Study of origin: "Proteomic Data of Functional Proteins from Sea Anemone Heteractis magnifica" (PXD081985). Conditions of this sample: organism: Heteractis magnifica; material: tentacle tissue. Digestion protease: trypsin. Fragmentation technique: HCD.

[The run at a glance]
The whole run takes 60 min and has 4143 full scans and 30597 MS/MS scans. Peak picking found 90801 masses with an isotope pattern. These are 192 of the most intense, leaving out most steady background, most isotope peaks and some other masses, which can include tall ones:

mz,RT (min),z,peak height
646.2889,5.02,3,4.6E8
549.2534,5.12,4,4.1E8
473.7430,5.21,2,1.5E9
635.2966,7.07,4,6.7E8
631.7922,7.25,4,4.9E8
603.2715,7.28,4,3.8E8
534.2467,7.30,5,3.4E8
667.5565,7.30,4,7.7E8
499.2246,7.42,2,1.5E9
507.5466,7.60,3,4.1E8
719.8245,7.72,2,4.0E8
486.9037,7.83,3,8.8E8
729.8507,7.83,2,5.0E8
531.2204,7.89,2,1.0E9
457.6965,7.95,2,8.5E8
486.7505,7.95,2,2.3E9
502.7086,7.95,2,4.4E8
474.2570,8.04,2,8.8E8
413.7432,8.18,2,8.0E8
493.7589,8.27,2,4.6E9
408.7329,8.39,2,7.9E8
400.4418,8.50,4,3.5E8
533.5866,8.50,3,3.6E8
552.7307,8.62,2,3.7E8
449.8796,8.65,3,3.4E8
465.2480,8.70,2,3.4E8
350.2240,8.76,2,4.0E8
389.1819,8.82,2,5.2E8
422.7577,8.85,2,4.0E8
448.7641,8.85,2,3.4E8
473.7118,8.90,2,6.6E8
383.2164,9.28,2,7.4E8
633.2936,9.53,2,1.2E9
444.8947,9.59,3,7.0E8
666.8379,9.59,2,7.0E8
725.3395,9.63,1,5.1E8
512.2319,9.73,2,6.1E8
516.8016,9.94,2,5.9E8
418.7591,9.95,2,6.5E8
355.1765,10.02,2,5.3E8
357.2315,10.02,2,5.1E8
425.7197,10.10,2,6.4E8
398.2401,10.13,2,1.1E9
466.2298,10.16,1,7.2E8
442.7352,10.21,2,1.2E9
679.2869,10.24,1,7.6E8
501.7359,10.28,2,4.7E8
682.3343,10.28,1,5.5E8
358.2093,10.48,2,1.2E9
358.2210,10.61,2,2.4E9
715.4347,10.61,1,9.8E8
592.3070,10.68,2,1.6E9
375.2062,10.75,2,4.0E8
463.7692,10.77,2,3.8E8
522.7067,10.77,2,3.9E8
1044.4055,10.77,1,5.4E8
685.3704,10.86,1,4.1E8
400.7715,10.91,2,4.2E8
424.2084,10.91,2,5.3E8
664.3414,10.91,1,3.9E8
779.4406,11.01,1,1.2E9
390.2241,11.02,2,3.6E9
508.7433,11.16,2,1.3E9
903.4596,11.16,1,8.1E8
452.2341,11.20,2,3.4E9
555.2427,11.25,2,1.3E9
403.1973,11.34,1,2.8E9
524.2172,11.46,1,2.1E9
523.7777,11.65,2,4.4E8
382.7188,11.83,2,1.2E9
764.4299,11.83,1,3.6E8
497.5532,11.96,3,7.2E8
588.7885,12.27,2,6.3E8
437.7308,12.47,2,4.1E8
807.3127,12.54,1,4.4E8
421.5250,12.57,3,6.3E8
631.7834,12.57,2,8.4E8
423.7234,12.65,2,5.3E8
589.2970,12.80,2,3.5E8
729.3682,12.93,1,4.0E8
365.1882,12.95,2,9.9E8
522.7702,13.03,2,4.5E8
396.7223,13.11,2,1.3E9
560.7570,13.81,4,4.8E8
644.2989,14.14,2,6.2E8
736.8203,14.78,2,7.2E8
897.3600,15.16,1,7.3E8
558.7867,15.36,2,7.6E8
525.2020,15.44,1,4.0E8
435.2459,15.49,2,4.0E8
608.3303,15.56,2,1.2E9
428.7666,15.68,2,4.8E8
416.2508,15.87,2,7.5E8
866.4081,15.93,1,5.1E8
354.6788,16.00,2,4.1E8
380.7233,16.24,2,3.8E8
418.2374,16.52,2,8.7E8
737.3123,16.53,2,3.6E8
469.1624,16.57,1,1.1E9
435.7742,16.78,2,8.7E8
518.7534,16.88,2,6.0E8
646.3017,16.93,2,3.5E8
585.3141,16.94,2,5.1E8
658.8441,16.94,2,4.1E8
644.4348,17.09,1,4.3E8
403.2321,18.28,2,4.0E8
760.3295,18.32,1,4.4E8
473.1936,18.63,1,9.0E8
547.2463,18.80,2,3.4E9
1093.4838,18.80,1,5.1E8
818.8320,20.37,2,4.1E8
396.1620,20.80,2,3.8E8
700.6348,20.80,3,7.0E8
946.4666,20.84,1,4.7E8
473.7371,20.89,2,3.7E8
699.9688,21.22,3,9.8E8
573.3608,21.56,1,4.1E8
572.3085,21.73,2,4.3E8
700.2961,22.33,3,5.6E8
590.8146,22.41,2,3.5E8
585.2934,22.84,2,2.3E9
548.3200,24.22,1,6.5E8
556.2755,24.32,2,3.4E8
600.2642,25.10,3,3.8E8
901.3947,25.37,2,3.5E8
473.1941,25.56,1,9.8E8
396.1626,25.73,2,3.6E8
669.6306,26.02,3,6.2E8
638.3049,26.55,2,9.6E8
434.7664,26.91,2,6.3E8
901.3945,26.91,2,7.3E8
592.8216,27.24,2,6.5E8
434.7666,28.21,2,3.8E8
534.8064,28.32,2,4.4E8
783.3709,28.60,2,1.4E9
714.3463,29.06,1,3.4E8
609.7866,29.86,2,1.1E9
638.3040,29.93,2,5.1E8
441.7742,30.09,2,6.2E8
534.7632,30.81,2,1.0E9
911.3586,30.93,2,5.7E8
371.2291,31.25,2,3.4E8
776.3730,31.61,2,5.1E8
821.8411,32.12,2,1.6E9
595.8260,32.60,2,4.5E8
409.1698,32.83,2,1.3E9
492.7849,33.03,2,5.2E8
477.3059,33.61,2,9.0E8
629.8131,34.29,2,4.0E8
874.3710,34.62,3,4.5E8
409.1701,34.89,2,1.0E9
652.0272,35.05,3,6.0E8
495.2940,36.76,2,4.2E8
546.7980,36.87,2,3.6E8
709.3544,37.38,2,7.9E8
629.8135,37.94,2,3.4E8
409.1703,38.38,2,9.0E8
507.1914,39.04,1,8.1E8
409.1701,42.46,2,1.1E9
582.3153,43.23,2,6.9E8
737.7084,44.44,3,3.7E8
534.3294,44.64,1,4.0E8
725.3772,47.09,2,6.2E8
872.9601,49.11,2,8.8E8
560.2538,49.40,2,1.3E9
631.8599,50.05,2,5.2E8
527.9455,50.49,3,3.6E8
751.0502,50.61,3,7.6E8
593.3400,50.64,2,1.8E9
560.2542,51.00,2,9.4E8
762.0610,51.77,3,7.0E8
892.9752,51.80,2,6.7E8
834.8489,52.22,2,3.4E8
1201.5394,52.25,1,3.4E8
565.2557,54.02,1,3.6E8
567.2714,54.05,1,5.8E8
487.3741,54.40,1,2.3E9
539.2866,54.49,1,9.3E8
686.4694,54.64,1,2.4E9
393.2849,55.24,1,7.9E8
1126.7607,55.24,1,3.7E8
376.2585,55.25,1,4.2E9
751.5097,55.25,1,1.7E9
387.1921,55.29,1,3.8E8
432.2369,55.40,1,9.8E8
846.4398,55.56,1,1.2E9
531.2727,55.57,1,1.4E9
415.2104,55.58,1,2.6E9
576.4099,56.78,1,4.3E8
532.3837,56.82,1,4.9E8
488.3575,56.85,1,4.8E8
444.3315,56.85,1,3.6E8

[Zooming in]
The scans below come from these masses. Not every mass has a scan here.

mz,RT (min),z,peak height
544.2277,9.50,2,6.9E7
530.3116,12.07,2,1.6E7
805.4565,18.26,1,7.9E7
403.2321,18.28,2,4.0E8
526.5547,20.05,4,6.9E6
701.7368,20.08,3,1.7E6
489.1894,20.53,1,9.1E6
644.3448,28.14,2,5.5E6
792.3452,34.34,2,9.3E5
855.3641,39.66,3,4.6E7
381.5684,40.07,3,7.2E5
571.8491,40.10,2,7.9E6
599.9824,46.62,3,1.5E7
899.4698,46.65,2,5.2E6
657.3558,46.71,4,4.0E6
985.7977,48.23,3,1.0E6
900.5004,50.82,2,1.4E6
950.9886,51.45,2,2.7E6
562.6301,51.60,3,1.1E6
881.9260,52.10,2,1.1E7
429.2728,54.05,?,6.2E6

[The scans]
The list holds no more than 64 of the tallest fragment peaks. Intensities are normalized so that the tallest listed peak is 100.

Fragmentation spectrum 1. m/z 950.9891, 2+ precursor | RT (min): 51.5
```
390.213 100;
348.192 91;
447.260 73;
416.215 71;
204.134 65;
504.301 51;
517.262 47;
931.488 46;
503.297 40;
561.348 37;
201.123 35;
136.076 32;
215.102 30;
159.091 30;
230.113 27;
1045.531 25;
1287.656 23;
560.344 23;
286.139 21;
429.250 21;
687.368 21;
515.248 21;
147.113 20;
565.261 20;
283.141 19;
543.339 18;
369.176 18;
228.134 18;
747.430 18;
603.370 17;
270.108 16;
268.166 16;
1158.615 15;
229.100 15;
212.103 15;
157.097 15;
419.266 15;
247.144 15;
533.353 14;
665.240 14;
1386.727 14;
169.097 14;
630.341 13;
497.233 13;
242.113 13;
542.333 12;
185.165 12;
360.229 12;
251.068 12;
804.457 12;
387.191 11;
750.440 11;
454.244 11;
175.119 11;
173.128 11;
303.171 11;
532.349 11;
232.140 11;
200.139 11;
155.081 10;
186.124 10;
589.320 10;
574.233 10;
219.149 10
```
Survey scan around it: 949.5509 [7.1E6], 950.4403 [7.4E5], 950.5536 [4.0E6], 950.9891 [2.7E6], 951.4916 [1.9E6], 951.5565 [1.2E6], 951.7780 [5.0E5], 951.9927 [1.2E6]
Fragment assignments: 147.113 is y1+, 204.134 is y2+, 416.215 is y4+, 517.262 is y5+, 630.341 is y6+, 687.368 is y7+, 931.488 is y9+, 1045.531 is y10+, 1158.615 is y11+, 1287.656 is y12+, 1386.727 is y13+, 215.102 is b2+, 286.139 is b3+, 387.191 is b4+, 515.248 is b5+, 186.124 is y2-H2O+, 369.176 is b4-H2O+, 497.233 is b5-H2O+, 270.108 is internal-PDG
Assignment: VDATQVEINPFGLTPDGK, probability 99%

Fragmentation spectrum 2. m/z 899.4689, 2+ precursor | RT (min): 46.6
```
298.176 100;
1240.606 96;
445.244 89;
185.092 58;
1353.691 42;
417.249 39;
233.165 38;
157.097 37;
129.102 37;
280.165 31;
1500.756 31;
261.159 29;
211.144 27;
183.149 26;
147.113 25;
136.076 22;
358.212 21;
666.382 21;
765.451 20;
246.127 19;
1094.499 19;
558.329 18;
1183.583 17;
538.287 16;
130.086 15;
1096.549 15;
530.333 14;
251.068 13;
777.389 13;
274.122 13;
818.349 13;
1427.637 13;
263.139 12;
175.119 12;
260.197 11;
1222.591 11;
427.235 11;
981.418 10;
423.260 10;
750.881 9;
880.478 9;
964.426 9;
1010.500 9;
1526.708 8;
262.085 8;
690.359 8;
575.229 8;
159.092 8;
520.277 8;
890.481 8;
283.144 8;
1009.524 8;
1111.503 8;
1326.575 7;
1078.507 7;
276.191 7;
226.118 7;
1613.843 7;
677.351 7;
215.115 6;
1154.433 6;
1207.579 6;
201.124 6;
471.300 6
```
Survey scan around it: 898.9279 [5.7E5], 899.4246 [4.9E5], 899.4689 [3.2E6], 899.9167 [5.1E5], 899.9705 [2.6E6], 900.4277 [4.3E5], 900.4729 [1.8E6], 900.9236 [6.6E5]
Fragment assignments: 147.113 is y1+, 260.197 is y2+, 423.260 is y3+, 538.287 is y4+, 666.382 is y5+, 765.451 is y6+, 880.478 is y7+, 1009.524 is y8+, 1096.549 is y9+, 1183.583 is y10+, 1240.606 is y11+, 1353.691 is y12+, 677.351 is y12++, 1500.756 is y13+, 750.881 is y13++, 1613.843 is y14+, 185.092 is b2+, 298.176 is b3+, 445.244 is b4+, 558.329 is b5+, 129.102 is y1-H2O+, 130.086 is y1-NH3+, 520.277 is y4-H2O+, 1222.591 is y11-H2O+, 280.165 is b3-H2O+, 427.235 is b4-H2O+, 157.097 is a2+, 417.249 is a4+, 530.333 is a5+, 183.149 is internal-PI-CO, 211.144 is internal-PI, 233.165 is internal-IF-CO, 261.159 is internal-IF, 358.212 is internal-PIF, 136.076 is immonium Y
Assignment: SPIFIGSSEDVKDYLK, probability 99%

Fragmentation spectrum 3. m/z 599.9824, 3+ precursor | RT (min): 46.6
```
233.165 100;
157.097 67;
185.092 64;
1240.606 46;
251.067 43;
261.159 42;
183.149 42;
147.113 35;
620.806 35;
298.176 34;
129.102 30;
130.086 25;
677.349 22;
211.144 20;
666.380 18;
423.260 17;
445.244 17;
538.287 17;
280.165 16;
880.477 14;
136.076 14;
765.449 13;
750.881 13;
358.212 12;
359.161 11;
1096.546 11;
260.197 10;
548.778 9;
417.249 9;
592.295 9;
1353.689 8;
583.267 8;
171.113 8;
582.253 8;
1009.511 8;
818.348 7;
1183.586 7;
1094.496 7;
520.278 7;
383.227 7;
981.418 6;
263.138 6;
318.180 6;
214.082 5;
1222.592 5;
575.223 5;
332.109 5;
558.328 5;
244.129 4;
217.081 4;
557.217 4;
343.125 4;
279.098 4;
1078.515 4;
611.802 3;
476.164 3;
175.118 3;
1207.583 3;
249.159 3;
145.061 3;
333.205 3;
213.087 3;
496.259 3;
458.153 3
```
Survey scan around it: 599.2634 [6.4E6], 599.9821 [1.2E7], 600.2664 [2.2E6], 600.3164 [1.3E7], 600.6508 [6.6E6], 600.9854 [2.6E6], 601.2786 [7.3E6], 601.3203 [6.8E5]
Same neutral mass as scan 2, at another charge and at about the same time. Recurring here: scan 2's y7+, y8+, y9+, y10+, y11+, y12+, y12++ and y13++.
Fragment assignments: 147.113 is y1+, 260.197 is y2+, 423.260 is y3+, 538.287 is y4+, 666.380 is y5+, 765.449 is y6+, 383.227 is y6++, 880.477 is y7+, 1009.511 is y8+, 1096.546 is y9+, 548.778 is y9++, 1183.586 is y10+, 592.295 is y10++, 1240.606 is y11+, 620.806 is y11++, 1353.689 is y12+, 677.349 is y12++, 750.881 is y13++, 185.092 is b2+, 298.176 is b3+, 445.244 is b4+, 558.328 is b5+, 129.102 is y1-H2O+, 130.086 is y1-NH3+, 520.278 is y4-H2O+, 496.259 is y8-H2O++, 1222.592 is y11-H2O+, 611.802 is y11-H2O++, 280.165 is b3-H2O+, 157.097 is a2+, 417.249 is a4+, 145.061 is internal-GS, 171.113 is internal-IG, 183.149 is internal-PI-CO, 211.144 is internal-PI, 217.081 is internal-SE, 233.165 is internal-IF-CO, 244.129 is internal-KD, 261.159 is internal-IF, 279.098 is internal-DY, 318.180 is internal-FIG, 332.109 is internal-SED, 358.212 is internal-PIF, 136.076 is immonium Y
Assignment: SPIFIGSSEDVKDYLK, probability 99%

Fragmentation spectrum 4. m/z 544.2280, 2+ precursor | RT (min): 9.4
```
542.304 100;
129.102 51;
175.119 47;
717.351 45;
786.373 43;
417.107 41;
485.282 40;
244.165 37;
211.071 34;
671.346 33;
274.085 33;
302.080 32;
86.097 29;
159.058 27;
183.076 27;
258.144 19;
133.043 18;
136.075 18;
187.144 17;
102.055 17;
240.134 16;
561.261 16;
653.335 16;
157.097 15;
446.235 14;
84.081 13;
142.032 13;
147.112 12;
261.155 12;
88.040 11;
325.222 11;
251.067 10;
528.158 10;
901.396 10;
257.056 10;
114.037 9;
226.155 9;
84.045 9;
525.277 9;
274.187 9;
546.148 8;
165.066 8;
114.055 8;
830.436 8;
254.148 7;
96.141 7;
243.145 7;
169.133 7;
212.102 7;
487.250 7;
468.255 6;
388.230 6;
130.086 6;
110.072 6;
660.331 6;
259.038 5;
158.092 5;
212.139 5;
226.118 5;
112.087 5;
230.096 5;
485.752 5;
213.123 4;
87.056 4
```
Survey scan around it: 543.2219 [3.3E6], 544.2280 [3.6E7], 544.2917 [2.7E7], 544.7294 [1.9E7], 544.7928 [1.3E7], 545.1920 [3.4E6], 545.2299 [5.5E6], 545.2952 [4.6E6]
Fragment assignments: 175.119 is y1+, 274.187 is y2+, 388.230 is y3+, 485.282 is y4+, 243.145 is y4++, 542.304 is y5+, 671.346 is y6+, 786.373 is y7+, 901.396 is y8+, 302.080 is b2+, 417.107 is b3+, 546.148 is b4+, 158.092 is y1-NH3+, 468.255 is y4-NH3+, 525.277 is y5-NH3+, 653.335 is y6-H2O+, 159.058 is a1+, 274.085 is a2+, 212.102 is internal-PN, 84.045 is immonium E-H2O, 87.056 is immonium N, 88.040 is immonium D, 102.055 is immonium E, 112.087 is immonium R-NH3, 133.043 is immonium C(cam)
Assignment: [Delta:H(2)C(2)]-C[Carbamidomethyl]DDEGPNVR, probability 90%

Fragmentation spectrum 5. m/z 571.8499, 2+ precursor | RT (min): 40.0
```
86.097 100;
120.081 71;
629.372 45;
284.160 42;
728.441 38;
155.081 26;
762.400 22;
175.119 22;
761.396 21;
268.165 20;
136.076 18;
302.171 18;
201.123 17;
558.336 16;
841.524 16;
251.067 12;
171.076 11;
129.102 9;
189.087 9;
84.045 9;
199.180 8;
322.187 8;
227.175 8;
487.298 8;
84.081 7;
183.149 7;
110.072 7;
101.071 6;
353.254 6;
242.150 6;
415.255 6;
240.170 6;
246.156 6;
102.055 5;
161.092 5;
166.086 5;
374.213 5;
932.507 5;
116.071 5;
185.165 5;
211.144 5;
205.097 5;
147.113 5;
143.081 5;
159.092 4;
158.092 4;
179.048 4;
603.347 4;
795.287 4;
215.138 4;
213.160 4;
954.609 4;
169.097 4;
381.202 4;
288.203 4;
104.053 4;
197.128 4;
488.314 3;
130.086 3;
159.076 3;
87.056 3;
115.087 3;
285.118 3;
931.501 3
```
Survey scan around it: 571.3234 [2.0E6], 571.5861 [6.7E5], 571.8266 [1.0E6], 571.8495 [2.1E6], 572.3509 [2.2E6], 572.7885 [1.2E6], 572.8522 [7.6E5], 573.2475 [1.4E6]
Fragment assignments: 175.119 is y1+, 246.156 is y2+, 374.213 is y3+, 487.298 is y4+, 558.336 is y5+, 629.372 is y6+, 728.441 is y7+, 841.524 is y8+, 954.609 is y9+, 189.087 is b2+, 302.171 is b3+, 415.255 is b4+, 158.092 is y1-NH3+, 171.076 is b2-H2O+, 284.160 is b3-H2O+, 161.092 is a2+, 115.087 is internal-AA-CO, 143.081 is internal-AA, 185.165 is internal-LV-CO, 197.128 is internal-TL-H2O, 199.180 is internal-LL-CO, 213.160 is internal-LV, 215.138 is internal-TL, 227.175 is internal-LL, 242.150 is internal-LQ, 84.045 is immonium Q-NH3, 86.097 is immonium L/I, 101.071 is immonium Q
Assignment: STLLVAALQAR, probability 99%

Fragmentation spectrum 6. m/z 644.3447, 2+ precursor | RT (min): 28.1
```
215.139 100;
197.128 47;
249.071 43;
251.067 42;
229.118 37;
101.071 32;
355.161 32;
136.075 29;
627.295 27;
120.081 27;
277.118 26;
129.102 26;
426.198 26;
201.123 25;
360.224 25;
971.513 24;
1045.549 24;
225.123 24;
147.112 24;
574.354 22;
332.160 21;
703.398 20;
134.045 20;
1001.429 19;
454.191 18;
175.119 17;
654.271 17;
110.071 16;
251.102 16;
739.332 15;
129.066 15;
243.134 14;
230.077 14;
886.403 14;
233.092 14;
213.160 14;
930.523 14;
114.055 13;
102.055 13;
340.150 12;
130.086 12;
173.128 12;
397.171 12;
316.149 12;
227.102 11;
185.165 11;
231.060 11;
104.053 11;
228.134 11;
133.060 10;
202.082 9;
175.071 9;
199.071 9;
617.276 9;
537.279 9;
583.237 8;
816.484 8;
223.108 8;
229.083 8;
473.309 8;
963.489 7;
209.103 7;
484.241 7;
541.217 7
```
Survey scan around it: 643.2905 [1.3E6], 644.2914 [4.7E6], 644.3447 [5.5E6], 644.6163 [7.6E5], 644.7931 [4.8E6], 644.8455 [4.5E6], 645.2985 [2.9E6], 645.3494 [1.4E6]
Fragment assignments: 147.112 is y1+, 360.224 is y3+, 473.309 is y4+, 574.354 is y5+, 703.398 is y6+, 816.484 is y7+, 930.523 is y9+, 1045.549 is y10+, 243.134 is b2+, 129.102 is y1-H2O+, 130.086 is y1-NH3+, 225.123 is b2-H2O+, 340.150 is b3-H2O+, 397.171 is b4-H2O+, 454.191 is b5-H2O+, 102.055 is a1+, 215.139 is a2+, 228.134 is internal-GGL, 230.077 is internal-DGG
Assignment: EIDGGLETINVK, probability 99%

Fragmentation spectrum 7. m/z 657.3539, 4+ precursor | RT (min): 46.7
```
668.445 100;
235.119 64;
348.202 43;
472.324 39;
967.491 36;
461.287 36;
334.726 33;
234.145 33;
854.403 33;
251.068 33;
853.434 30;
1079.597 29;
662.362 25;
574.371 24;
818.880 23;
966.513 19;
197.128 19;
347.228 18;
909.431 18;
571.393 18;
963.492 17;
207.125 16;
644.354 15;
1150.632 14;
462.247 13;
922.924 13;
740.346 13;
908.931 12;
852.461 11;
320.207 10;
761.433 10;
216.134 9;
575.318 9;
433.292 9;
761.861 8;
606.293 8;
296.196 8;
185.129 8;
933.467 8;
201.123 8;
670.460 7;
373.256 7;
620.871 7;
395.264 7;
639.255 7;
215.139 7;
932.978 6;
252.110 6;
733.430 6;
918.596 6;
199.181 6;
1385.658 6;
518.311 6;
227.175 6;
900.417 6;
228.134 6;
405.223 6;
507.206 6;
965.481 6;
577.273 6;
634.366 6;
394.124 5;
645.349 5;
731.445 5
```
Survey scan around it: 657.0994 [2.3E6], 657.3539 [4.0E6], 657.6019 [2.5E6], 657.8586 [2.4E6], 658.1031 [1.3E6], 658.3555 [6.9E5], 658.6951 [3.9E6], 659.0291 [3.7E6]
Fragment assignments: 373.256 is y3+, 472.324 is y4+, 571.393 is y5+, 668.445 is y6+, 334.726 is y6++, 918.596 is y8+, 620.871 is y11++, 932.978 is y16++, 405.223 is b3+, 518.311 is b4+, 662.362 is b6+, 761.433 is b7+, 963.492 is b9+, 1385.658 is b12+, 761.861 is b13++, 818.880 is b14++, 854.403 is b15++, 922.924 is b16++, 644.354 is b6-H2O+, 634.366 is a6+, 733.430 is a7+, 296.196 is internal-PVV, 348.202 is internal-HIP, 395.264 is internal-PVVV
Assignment: RTFLGSVSDYC[Carbamidomethyl]VHNAHIPVVVVR as its M+1 isotope, probability 90%

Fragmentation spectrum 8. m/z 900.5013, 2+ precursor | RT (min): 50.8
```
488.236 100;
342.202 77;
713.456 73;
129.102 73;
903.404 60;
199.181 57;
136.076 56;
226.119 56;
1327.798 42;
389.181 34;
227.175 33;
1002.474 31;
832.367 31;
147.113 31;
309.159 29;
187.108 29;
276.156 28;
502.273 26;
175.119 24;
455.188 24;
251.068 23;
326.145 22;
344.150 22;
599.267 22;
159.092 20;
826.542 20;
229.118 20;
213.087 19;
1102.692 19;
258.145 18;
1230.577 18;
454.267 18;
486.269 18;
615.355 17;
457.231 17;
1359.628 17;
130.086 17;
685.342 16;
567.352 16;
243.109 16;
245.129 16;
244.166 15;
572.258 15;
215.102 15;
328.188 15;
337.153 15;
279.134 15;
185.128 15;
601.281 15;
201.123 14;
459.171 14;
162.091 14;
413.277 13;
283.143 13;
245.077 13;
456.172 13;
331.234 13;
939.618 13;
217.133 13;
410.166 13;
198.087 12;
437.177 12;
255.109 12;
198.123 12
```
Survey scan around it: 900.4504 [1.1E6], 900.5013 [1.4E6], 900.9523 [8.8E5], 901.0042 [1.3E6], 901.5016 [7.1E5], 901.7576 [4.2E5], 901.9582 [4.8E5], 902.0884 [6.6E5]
Fragment assignments: 147.113 is y1+, 331.234 is y3+, 713.456 is y7+, 826.542 is y8+, 939.618 is y9+, 1102.692 is y10+, 1327.798 is y12+, 243.109 is b3+, 129.102 is y1-H2O+, 130.086 is y1-NH3+, 326.145 is b4-H2O+, 455.188 is b5-H2O+, 456.172 is b5-NH3+, 389.181 is internal-PQY, 454.267 is internal-PTAIA, 567.352 is internal-PTAIAI, 615.355 is internal-PQYII, 136.076 is immonium Y
Assignment: AGNTEPQYIIPTAIAIK, probability 99%

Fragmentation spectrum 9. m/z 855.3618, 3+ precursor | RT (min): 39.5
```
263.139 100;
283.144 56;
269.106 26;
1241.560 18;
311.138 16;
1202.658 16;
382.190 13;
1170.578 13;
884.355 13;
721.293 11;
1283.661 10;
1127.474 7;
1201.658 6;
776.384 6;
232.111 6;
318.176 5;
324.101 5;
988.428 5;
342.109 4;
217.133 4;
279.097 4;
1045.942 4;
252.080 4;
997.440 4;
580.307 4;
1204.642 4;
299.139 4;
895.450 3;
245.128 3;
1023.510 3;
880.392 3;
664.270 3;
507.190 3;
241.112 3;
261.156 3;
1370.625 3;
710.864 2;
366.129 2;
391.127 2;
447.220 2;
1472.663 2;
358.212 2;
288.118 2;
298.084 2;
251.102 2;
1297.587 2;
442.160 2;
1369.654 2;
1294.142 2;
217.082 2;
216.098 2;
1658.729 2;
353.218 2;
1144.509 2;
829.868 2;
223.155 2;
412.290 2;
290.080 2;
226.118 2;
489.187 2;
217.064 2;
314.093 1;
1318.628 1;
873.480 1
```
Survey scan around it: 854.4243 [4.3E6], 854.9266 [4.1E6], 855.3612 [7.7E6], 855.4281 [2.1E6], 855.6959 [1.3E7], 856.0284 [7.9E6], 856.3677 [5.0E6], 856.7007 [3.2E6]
Fragment assignments: 1658.729 is y16+, 829.868 is y16++, 880.392 is y17++, 988.428 is y19++, 1045.942 is y20++, 1127.474 is y21++, 311.138 is b2+, 283.144 is a2+
Assignment: FYYDSETGKC[Carbamidomethyl]TPFIYGGC[Carbamidomethyl]GGNGN, probability 50%; none of these, probability 50%

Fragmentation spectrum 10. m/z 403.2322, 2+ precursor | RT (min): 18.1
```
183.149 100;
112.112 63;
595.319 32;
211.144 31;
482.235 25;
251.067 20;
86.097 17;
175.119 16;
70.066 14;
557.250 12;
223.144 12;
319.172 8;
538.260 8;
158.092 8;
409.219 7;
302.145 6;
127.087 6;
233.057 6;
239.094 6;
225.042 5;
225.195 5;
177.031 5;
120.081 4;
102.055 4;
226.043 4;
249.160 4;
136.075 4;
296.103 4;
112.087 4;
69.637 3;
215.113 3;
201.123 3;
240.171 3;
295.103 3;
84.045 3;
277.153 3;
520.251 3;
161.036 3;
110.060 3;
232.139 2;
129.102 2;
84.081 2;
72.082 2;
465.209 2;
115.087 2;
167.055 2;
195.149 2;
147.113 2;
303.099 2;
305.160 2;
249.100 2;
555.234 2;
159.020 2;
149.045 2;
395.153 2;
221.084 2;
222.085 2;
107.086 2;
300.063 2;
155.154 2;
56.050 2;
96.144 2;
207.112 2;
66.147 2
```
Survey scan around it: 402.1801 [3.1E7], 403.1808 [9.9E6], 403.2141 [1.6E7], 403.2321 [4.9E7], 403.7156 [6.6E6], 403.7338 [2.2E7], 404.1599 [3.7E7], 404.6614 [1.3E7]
Fragment assignments: 175.119 is y1+, 232.139 is y2+, 319.172 is y3+, 482.235 is y4+, 595.319 is y5+, 211.144 is b2+, 158.092 is y1-NH3+, 215.113 is y2-NH3+, 302.145 is y3-NH3+, 465.209 is y4-NH3+, 70.066 is a1+, 183.149 is a2+, 249.160 is internal-LY-CO, 277.153 is internal-LY, 86.097 is immonium L/I, 112.087 is immonium R-NH3, 136.075 is immonium Y
Assignment: [Delta:H(2)C(2)]-ALLYSGR, probability 85%; none of these, probability 15%

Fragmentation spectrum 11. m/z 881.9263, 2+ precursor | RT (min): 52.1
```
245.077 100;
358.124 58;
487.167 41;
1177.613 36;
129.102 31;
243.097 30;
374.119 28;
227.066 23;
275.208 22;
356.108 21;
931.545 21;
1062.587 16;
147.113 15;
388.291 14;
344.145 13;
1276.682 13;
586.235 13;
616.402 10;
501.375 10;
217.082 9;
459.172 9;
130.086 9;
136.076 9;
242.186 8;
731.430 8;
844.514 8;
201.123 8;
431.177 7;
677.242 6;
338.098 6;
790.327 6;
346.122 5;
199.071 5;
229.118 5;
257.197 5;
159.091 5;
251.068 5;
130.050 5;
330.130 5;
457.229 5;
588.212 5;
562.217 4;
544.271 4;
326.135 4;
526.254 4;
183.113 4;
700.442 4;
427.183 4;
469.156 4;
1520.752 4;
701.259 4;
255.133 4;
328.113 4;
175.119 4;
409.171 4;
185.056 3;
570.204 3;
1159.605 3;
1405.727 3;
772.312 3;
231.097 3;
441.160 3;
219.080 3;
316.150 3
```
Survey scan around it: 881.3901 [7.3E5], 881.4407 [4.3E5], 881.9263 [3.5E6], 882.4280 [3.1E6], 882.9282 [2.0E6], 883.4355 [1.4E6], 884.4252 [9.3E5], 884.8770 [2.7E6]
Fragment assignments: 147.113 is y1+, 275.208 is y2+, 388.291 is y3+, 501.375 is y4+, 616.402 is y5+, 731.430 is y6+, 844.514 is y7+, 931.545 is y8+, 1062.587 is y9+, 1177.613 is y10+, 1276.682 is y11+, 1405.727 is y12+, 1520.752 is y13+, 243.097 is b2+, 358.124 is b3+, 487.167 is b4+, 586.235 is b5+, 701.259 is b6+, 129.102 is y1-H2O+, 130.086 is y1-NH3+, 257.197 is y2-H2O+, 1159.605 is y10-H2O+, 469.156 is b4-H2O+, 330.130 is a3+, 459.172 is a4+, 183.113 is internal-SL-H2O, 201.123 is internal-SL, 217.082 is internal-ED-CO, 219.080 is internal-MS, 227.066 is internal-ED-H2O, 229.118 is internal-EV, 242.186 is internal-IK, 245.077 is internal-ED, 316.150 is internal-SLD, 326.135 is internal-DEV-H2O, 344.145 is internal-DEV, 356.108 is internal-EDE-H2O, 374.119 is internal-EDE, 431.177 is internal-SLDD, 457.229 is internal-LDDI
Assignment: [Acetyl]-AEDEVDMSLDDIIKK, probability 99%

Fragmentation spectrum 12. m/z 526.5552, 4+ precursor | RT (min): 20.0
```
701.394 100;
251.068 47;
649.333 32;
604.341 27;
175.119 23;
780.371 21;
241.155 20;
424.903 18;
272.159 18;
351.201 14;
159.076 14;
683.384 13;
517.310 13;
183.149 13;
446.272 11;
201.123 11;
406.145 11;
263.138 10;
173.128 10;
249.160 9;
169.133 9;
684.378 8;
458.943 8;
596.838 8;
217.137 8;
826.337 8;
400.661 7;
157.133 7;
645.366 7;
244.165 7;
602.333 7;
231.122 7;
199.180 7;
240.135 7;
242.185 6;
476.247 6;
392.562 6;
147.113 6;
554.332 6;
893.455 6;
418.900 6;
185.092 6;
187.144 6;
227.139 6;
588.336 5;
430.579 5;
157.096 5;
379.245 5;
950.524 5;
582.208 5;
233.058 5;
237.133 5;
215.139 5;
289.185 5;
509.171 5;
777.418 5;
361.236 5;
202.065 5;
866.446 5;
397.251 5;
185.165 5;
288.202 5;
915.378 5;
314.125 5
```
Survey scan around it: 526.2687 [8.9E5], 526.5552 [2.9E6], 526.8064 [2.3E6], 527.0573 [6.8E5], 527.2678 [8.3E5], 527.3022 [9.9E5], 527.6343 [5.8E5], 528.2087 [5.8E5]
Fragment assignments: 175.119 is y1+, 288.202 is y2+, 446.272 is y4+, 517.310 is y5+, 604.341 is y6+, 701.394 is y7+, 351.201 is y7++, 242.185 is b2+, 379.245 is b3+, 950.524 is b8+, 596.838 is b10++, 645.366 is b11++, 430.579 is b11+++, 683.384 is y7-H2O+, 361.236 is b3-H2O+, 272.159 is internal-GTL
Assignment: LKHVETLEKNPLPSAGTLR, probability 99%

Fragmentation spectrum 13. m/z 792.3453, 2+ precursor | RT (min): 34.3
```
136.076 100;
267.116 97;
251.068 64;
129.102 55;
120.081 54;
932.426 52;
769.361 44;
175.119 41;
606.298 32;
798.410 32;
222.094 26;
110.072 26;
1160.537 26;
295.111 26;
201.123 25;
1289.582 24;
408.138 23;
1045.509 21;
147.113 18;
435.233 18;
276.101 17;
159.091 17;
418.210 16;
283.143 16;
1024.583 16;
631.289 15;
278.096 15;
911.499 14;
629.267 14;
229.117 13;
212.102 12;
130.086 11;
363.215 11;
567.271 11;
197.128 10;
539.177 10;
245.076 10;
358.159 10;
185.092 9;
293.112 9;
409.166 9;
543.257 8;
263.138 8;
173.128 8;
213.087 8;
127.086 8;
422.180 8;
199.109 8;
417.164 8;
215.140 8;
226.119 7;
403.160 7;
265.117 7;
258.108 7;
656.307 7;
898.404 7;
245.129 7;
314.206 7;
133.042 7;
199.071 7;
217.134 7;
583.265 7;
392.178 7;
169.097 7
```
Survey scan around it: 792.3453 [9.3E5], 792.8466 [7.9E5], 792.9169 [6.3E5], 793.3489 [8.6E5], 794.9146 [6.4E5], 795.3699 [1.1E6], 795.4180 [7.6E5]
Fragment assignments: 175.119 is y1+, 435.233 is y3+, 606.298 is y5+, 769.361 is y6+, 932.426 is y7+, 1045.509 is y8+, 1160.537 is y9+, 1289.582 is y10+, 295.111 is b2+, 539.177 is b4+, 418.210 is y3-NH3+, 267.116 is a2+, 201.123 is internal-DL-CO, 212.102 is internal-NP, 229.117 is internal-DL, 245.076 is internal-ED, 265.117 is internal-YE-CO, 293.112 is internal-YE, 358.159 is internal-EDL, 392.178 is internal-DLY, 408.138 is internal-YED, 136.076 is immonium Y
Assignment: MYEDLYYGNPYR, probability 99%

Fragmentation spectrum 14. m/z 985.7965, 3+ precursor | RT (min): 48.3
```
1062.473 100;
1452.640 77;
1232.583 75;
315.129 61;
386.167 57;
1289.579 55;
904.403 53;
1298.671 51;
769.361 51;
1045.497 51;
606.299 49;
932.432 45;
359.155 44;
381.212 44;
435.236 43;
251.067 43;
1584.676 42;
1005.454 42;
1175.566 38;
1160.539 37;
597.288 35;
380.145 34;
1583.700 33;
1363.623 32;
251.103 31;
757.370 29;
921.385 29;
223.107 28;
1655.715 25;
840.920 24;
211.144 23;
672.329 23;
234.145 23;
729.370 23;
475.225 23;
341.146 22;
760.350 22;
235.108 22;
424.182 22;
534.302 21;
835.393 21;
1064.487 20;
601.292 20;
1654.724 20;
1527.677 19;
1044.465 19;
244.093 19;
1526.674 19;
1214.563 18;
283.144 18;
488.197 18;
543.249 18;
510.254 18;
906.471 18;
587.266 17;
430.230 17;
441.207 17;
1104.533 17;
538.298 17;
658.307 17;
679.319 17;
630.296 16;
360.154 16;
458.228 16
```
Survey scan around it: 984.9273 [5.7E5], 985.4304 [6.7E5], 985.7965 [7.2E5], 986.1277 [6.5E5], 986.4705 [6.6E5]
Fragment assignments: 234.145 is y2+, 381.212 is y3+, 510.254 is y4+, 597.288 is y5+, 760.350 is y6+, 904.403 is y8+, 359.155 is b4+, 458.228 is b5+, 587.266 is b6+, 757.370 is b8+, 630.296 is b13++, 341.146 is b4-H2O+, 1045.497 is b22-NH3++, 430.230 is a5+, 380.145 is internal-YSE
Assignment: VGSDVEGISKGDN[Deamidated]VAYMGLGVGSYSEFSK as its M+2 isotope, probability 90%

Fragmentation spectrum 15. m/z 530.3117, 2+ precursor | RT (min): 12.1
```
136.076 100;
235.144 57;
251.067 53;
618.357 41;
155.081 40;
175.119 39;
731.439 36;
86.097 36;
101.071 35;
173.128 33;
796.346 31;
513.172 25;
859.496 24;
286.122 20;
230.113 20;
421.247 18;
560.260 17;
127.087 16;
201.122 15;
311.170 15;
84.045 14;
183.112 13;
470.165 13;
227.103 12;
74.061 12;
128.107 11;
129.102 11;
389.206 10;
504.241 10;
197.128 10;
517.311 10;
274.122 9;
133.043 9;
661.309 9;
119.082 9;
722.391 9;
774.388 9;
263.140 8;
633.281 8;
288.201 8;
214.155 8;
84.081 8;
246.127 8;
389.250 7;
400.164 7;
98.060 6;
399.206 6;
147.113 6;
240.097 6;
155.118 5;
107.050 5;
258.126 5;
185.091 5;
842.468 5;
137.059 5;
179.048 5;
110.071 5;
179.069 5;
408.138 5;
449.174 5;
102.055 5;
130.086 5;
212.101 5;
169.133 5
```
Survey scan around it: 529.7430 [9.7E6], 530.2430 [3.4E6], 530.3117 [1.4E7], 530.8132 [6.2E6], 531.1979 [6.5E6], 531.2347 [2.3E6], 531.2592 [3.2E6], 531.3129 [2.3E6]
Fragment assignments: 175.119 is y1+, 288.201 is y2+, 389.250 is y3+, 517.311 is y4+, 618.357 is y5+, 731.439 is y6+, 859.496 is y7+, 201.122 is b2+, 842.468 is y7-NH3+, 421.247 is y7-H2O++, 183.112 is b2-H2O+, 311.170 is b3-H2O+, 173.128 is a2+, 74.061 is immonium T, 84.045 is immonium Q-NH3, 86.097 is immonium L/I, 101.071 is immonium Q
Assignment: VTQITQTIR, probability 99%

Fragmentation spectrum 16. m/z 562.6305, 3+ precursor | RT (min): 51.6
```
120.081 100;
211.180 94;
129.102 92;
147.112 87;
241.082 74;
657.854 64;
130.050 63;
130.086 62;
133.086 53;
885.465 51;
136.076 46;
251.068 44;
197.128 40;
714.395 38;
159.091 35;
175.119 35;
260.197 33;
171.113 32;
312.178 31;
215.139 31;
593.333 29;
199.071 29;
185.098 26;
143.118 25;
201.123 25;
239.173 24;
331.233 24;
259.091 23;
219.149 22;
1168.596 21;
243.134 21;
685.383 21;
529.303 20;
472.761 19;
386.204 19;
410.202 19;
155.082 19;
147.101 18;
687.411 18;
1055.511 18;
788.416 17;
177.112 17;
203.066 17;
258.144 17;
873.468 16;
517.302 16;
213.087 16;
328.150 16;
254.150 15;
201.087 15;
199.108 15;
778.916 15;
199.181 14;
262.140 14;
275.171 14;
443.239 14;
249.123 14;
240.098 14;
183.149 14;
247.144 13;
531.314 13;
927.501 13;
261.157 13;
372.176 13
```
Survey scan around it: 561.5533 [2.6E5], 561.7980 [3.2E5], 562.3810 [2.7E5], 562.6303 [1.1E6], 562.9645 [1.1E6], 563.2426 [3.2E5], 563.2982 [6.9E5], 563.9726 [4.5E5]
Fragment assignments: 147.112 is y1+, 260.197 is y2+, 331.233 is y3+, 531.314 is y5+, 788.416 is y7+, 472.761 is y8++, 529.303 is y9++, 593.333 is y10++, 657.854 is y11++, 714.395 is y12++, 778.916 is y13++, 130.050 is b1+, 259.091 is b2+, 372.176 is b3+, 129.102 is y1-H2O+, 130.086 is y1-NH3+, 241.082 is b2-H2O+
Assignment: [Acetyl]-SELEQLRQEAEALK, probability 99%

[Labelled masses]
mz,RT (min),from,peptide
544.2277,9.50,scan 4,[Delta:H(2)C(2)]-C[Carbamidomethyl]DDEGPNVR
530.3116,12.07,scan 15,VTQITQTIR
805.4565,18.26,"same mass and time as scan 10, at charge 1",[Delta:H(2)C(2)]-ALLYSGR
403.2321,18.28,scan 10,[Delta:H(2)C(2)]-ALLYSGR
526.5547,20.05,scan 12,LKHVETLEKNPLPSAGTLR
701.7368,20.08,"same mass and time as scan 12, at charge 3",LKHVETLEKNPLPSAGTLR
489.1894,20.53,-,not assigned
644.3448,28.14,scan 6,EIDGGLETINVK
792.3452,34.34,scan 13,MYEDLYYGNPYR
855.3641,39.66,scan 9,FYYDSETGKC[Carbamidomethyl]TPFIYGGC[Carbamidomethyl]GGNGN (only a guess)
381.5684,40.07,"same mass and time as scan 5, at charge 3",STLLVAALQAR
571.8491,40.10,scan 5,STLLVAALQAR
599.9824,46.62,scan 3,SPIFIGSSEDVKDYLK
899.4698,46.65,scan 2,SPIFIGSSEDVKDYLK
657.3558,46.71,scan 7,RTFLGSVSDYC[Carbamidomethyl]VHNAHIPVVVVR as its M+1 isotope
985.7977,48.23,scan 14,VGSDVEGISKGDN[Deamidated]VAYMGLGVGSYSEFSK as its M+2 isotope
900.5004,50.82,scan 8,AGNTEPQYIIPTAIAIK
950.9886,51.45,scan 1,VDATQVEINPFGLTPDGK
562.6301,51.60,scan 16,[Acetyl]-SELEQLRQEAEALK
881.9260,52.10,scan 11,[Acetyl]-AEDEVDMSLDDIIKK
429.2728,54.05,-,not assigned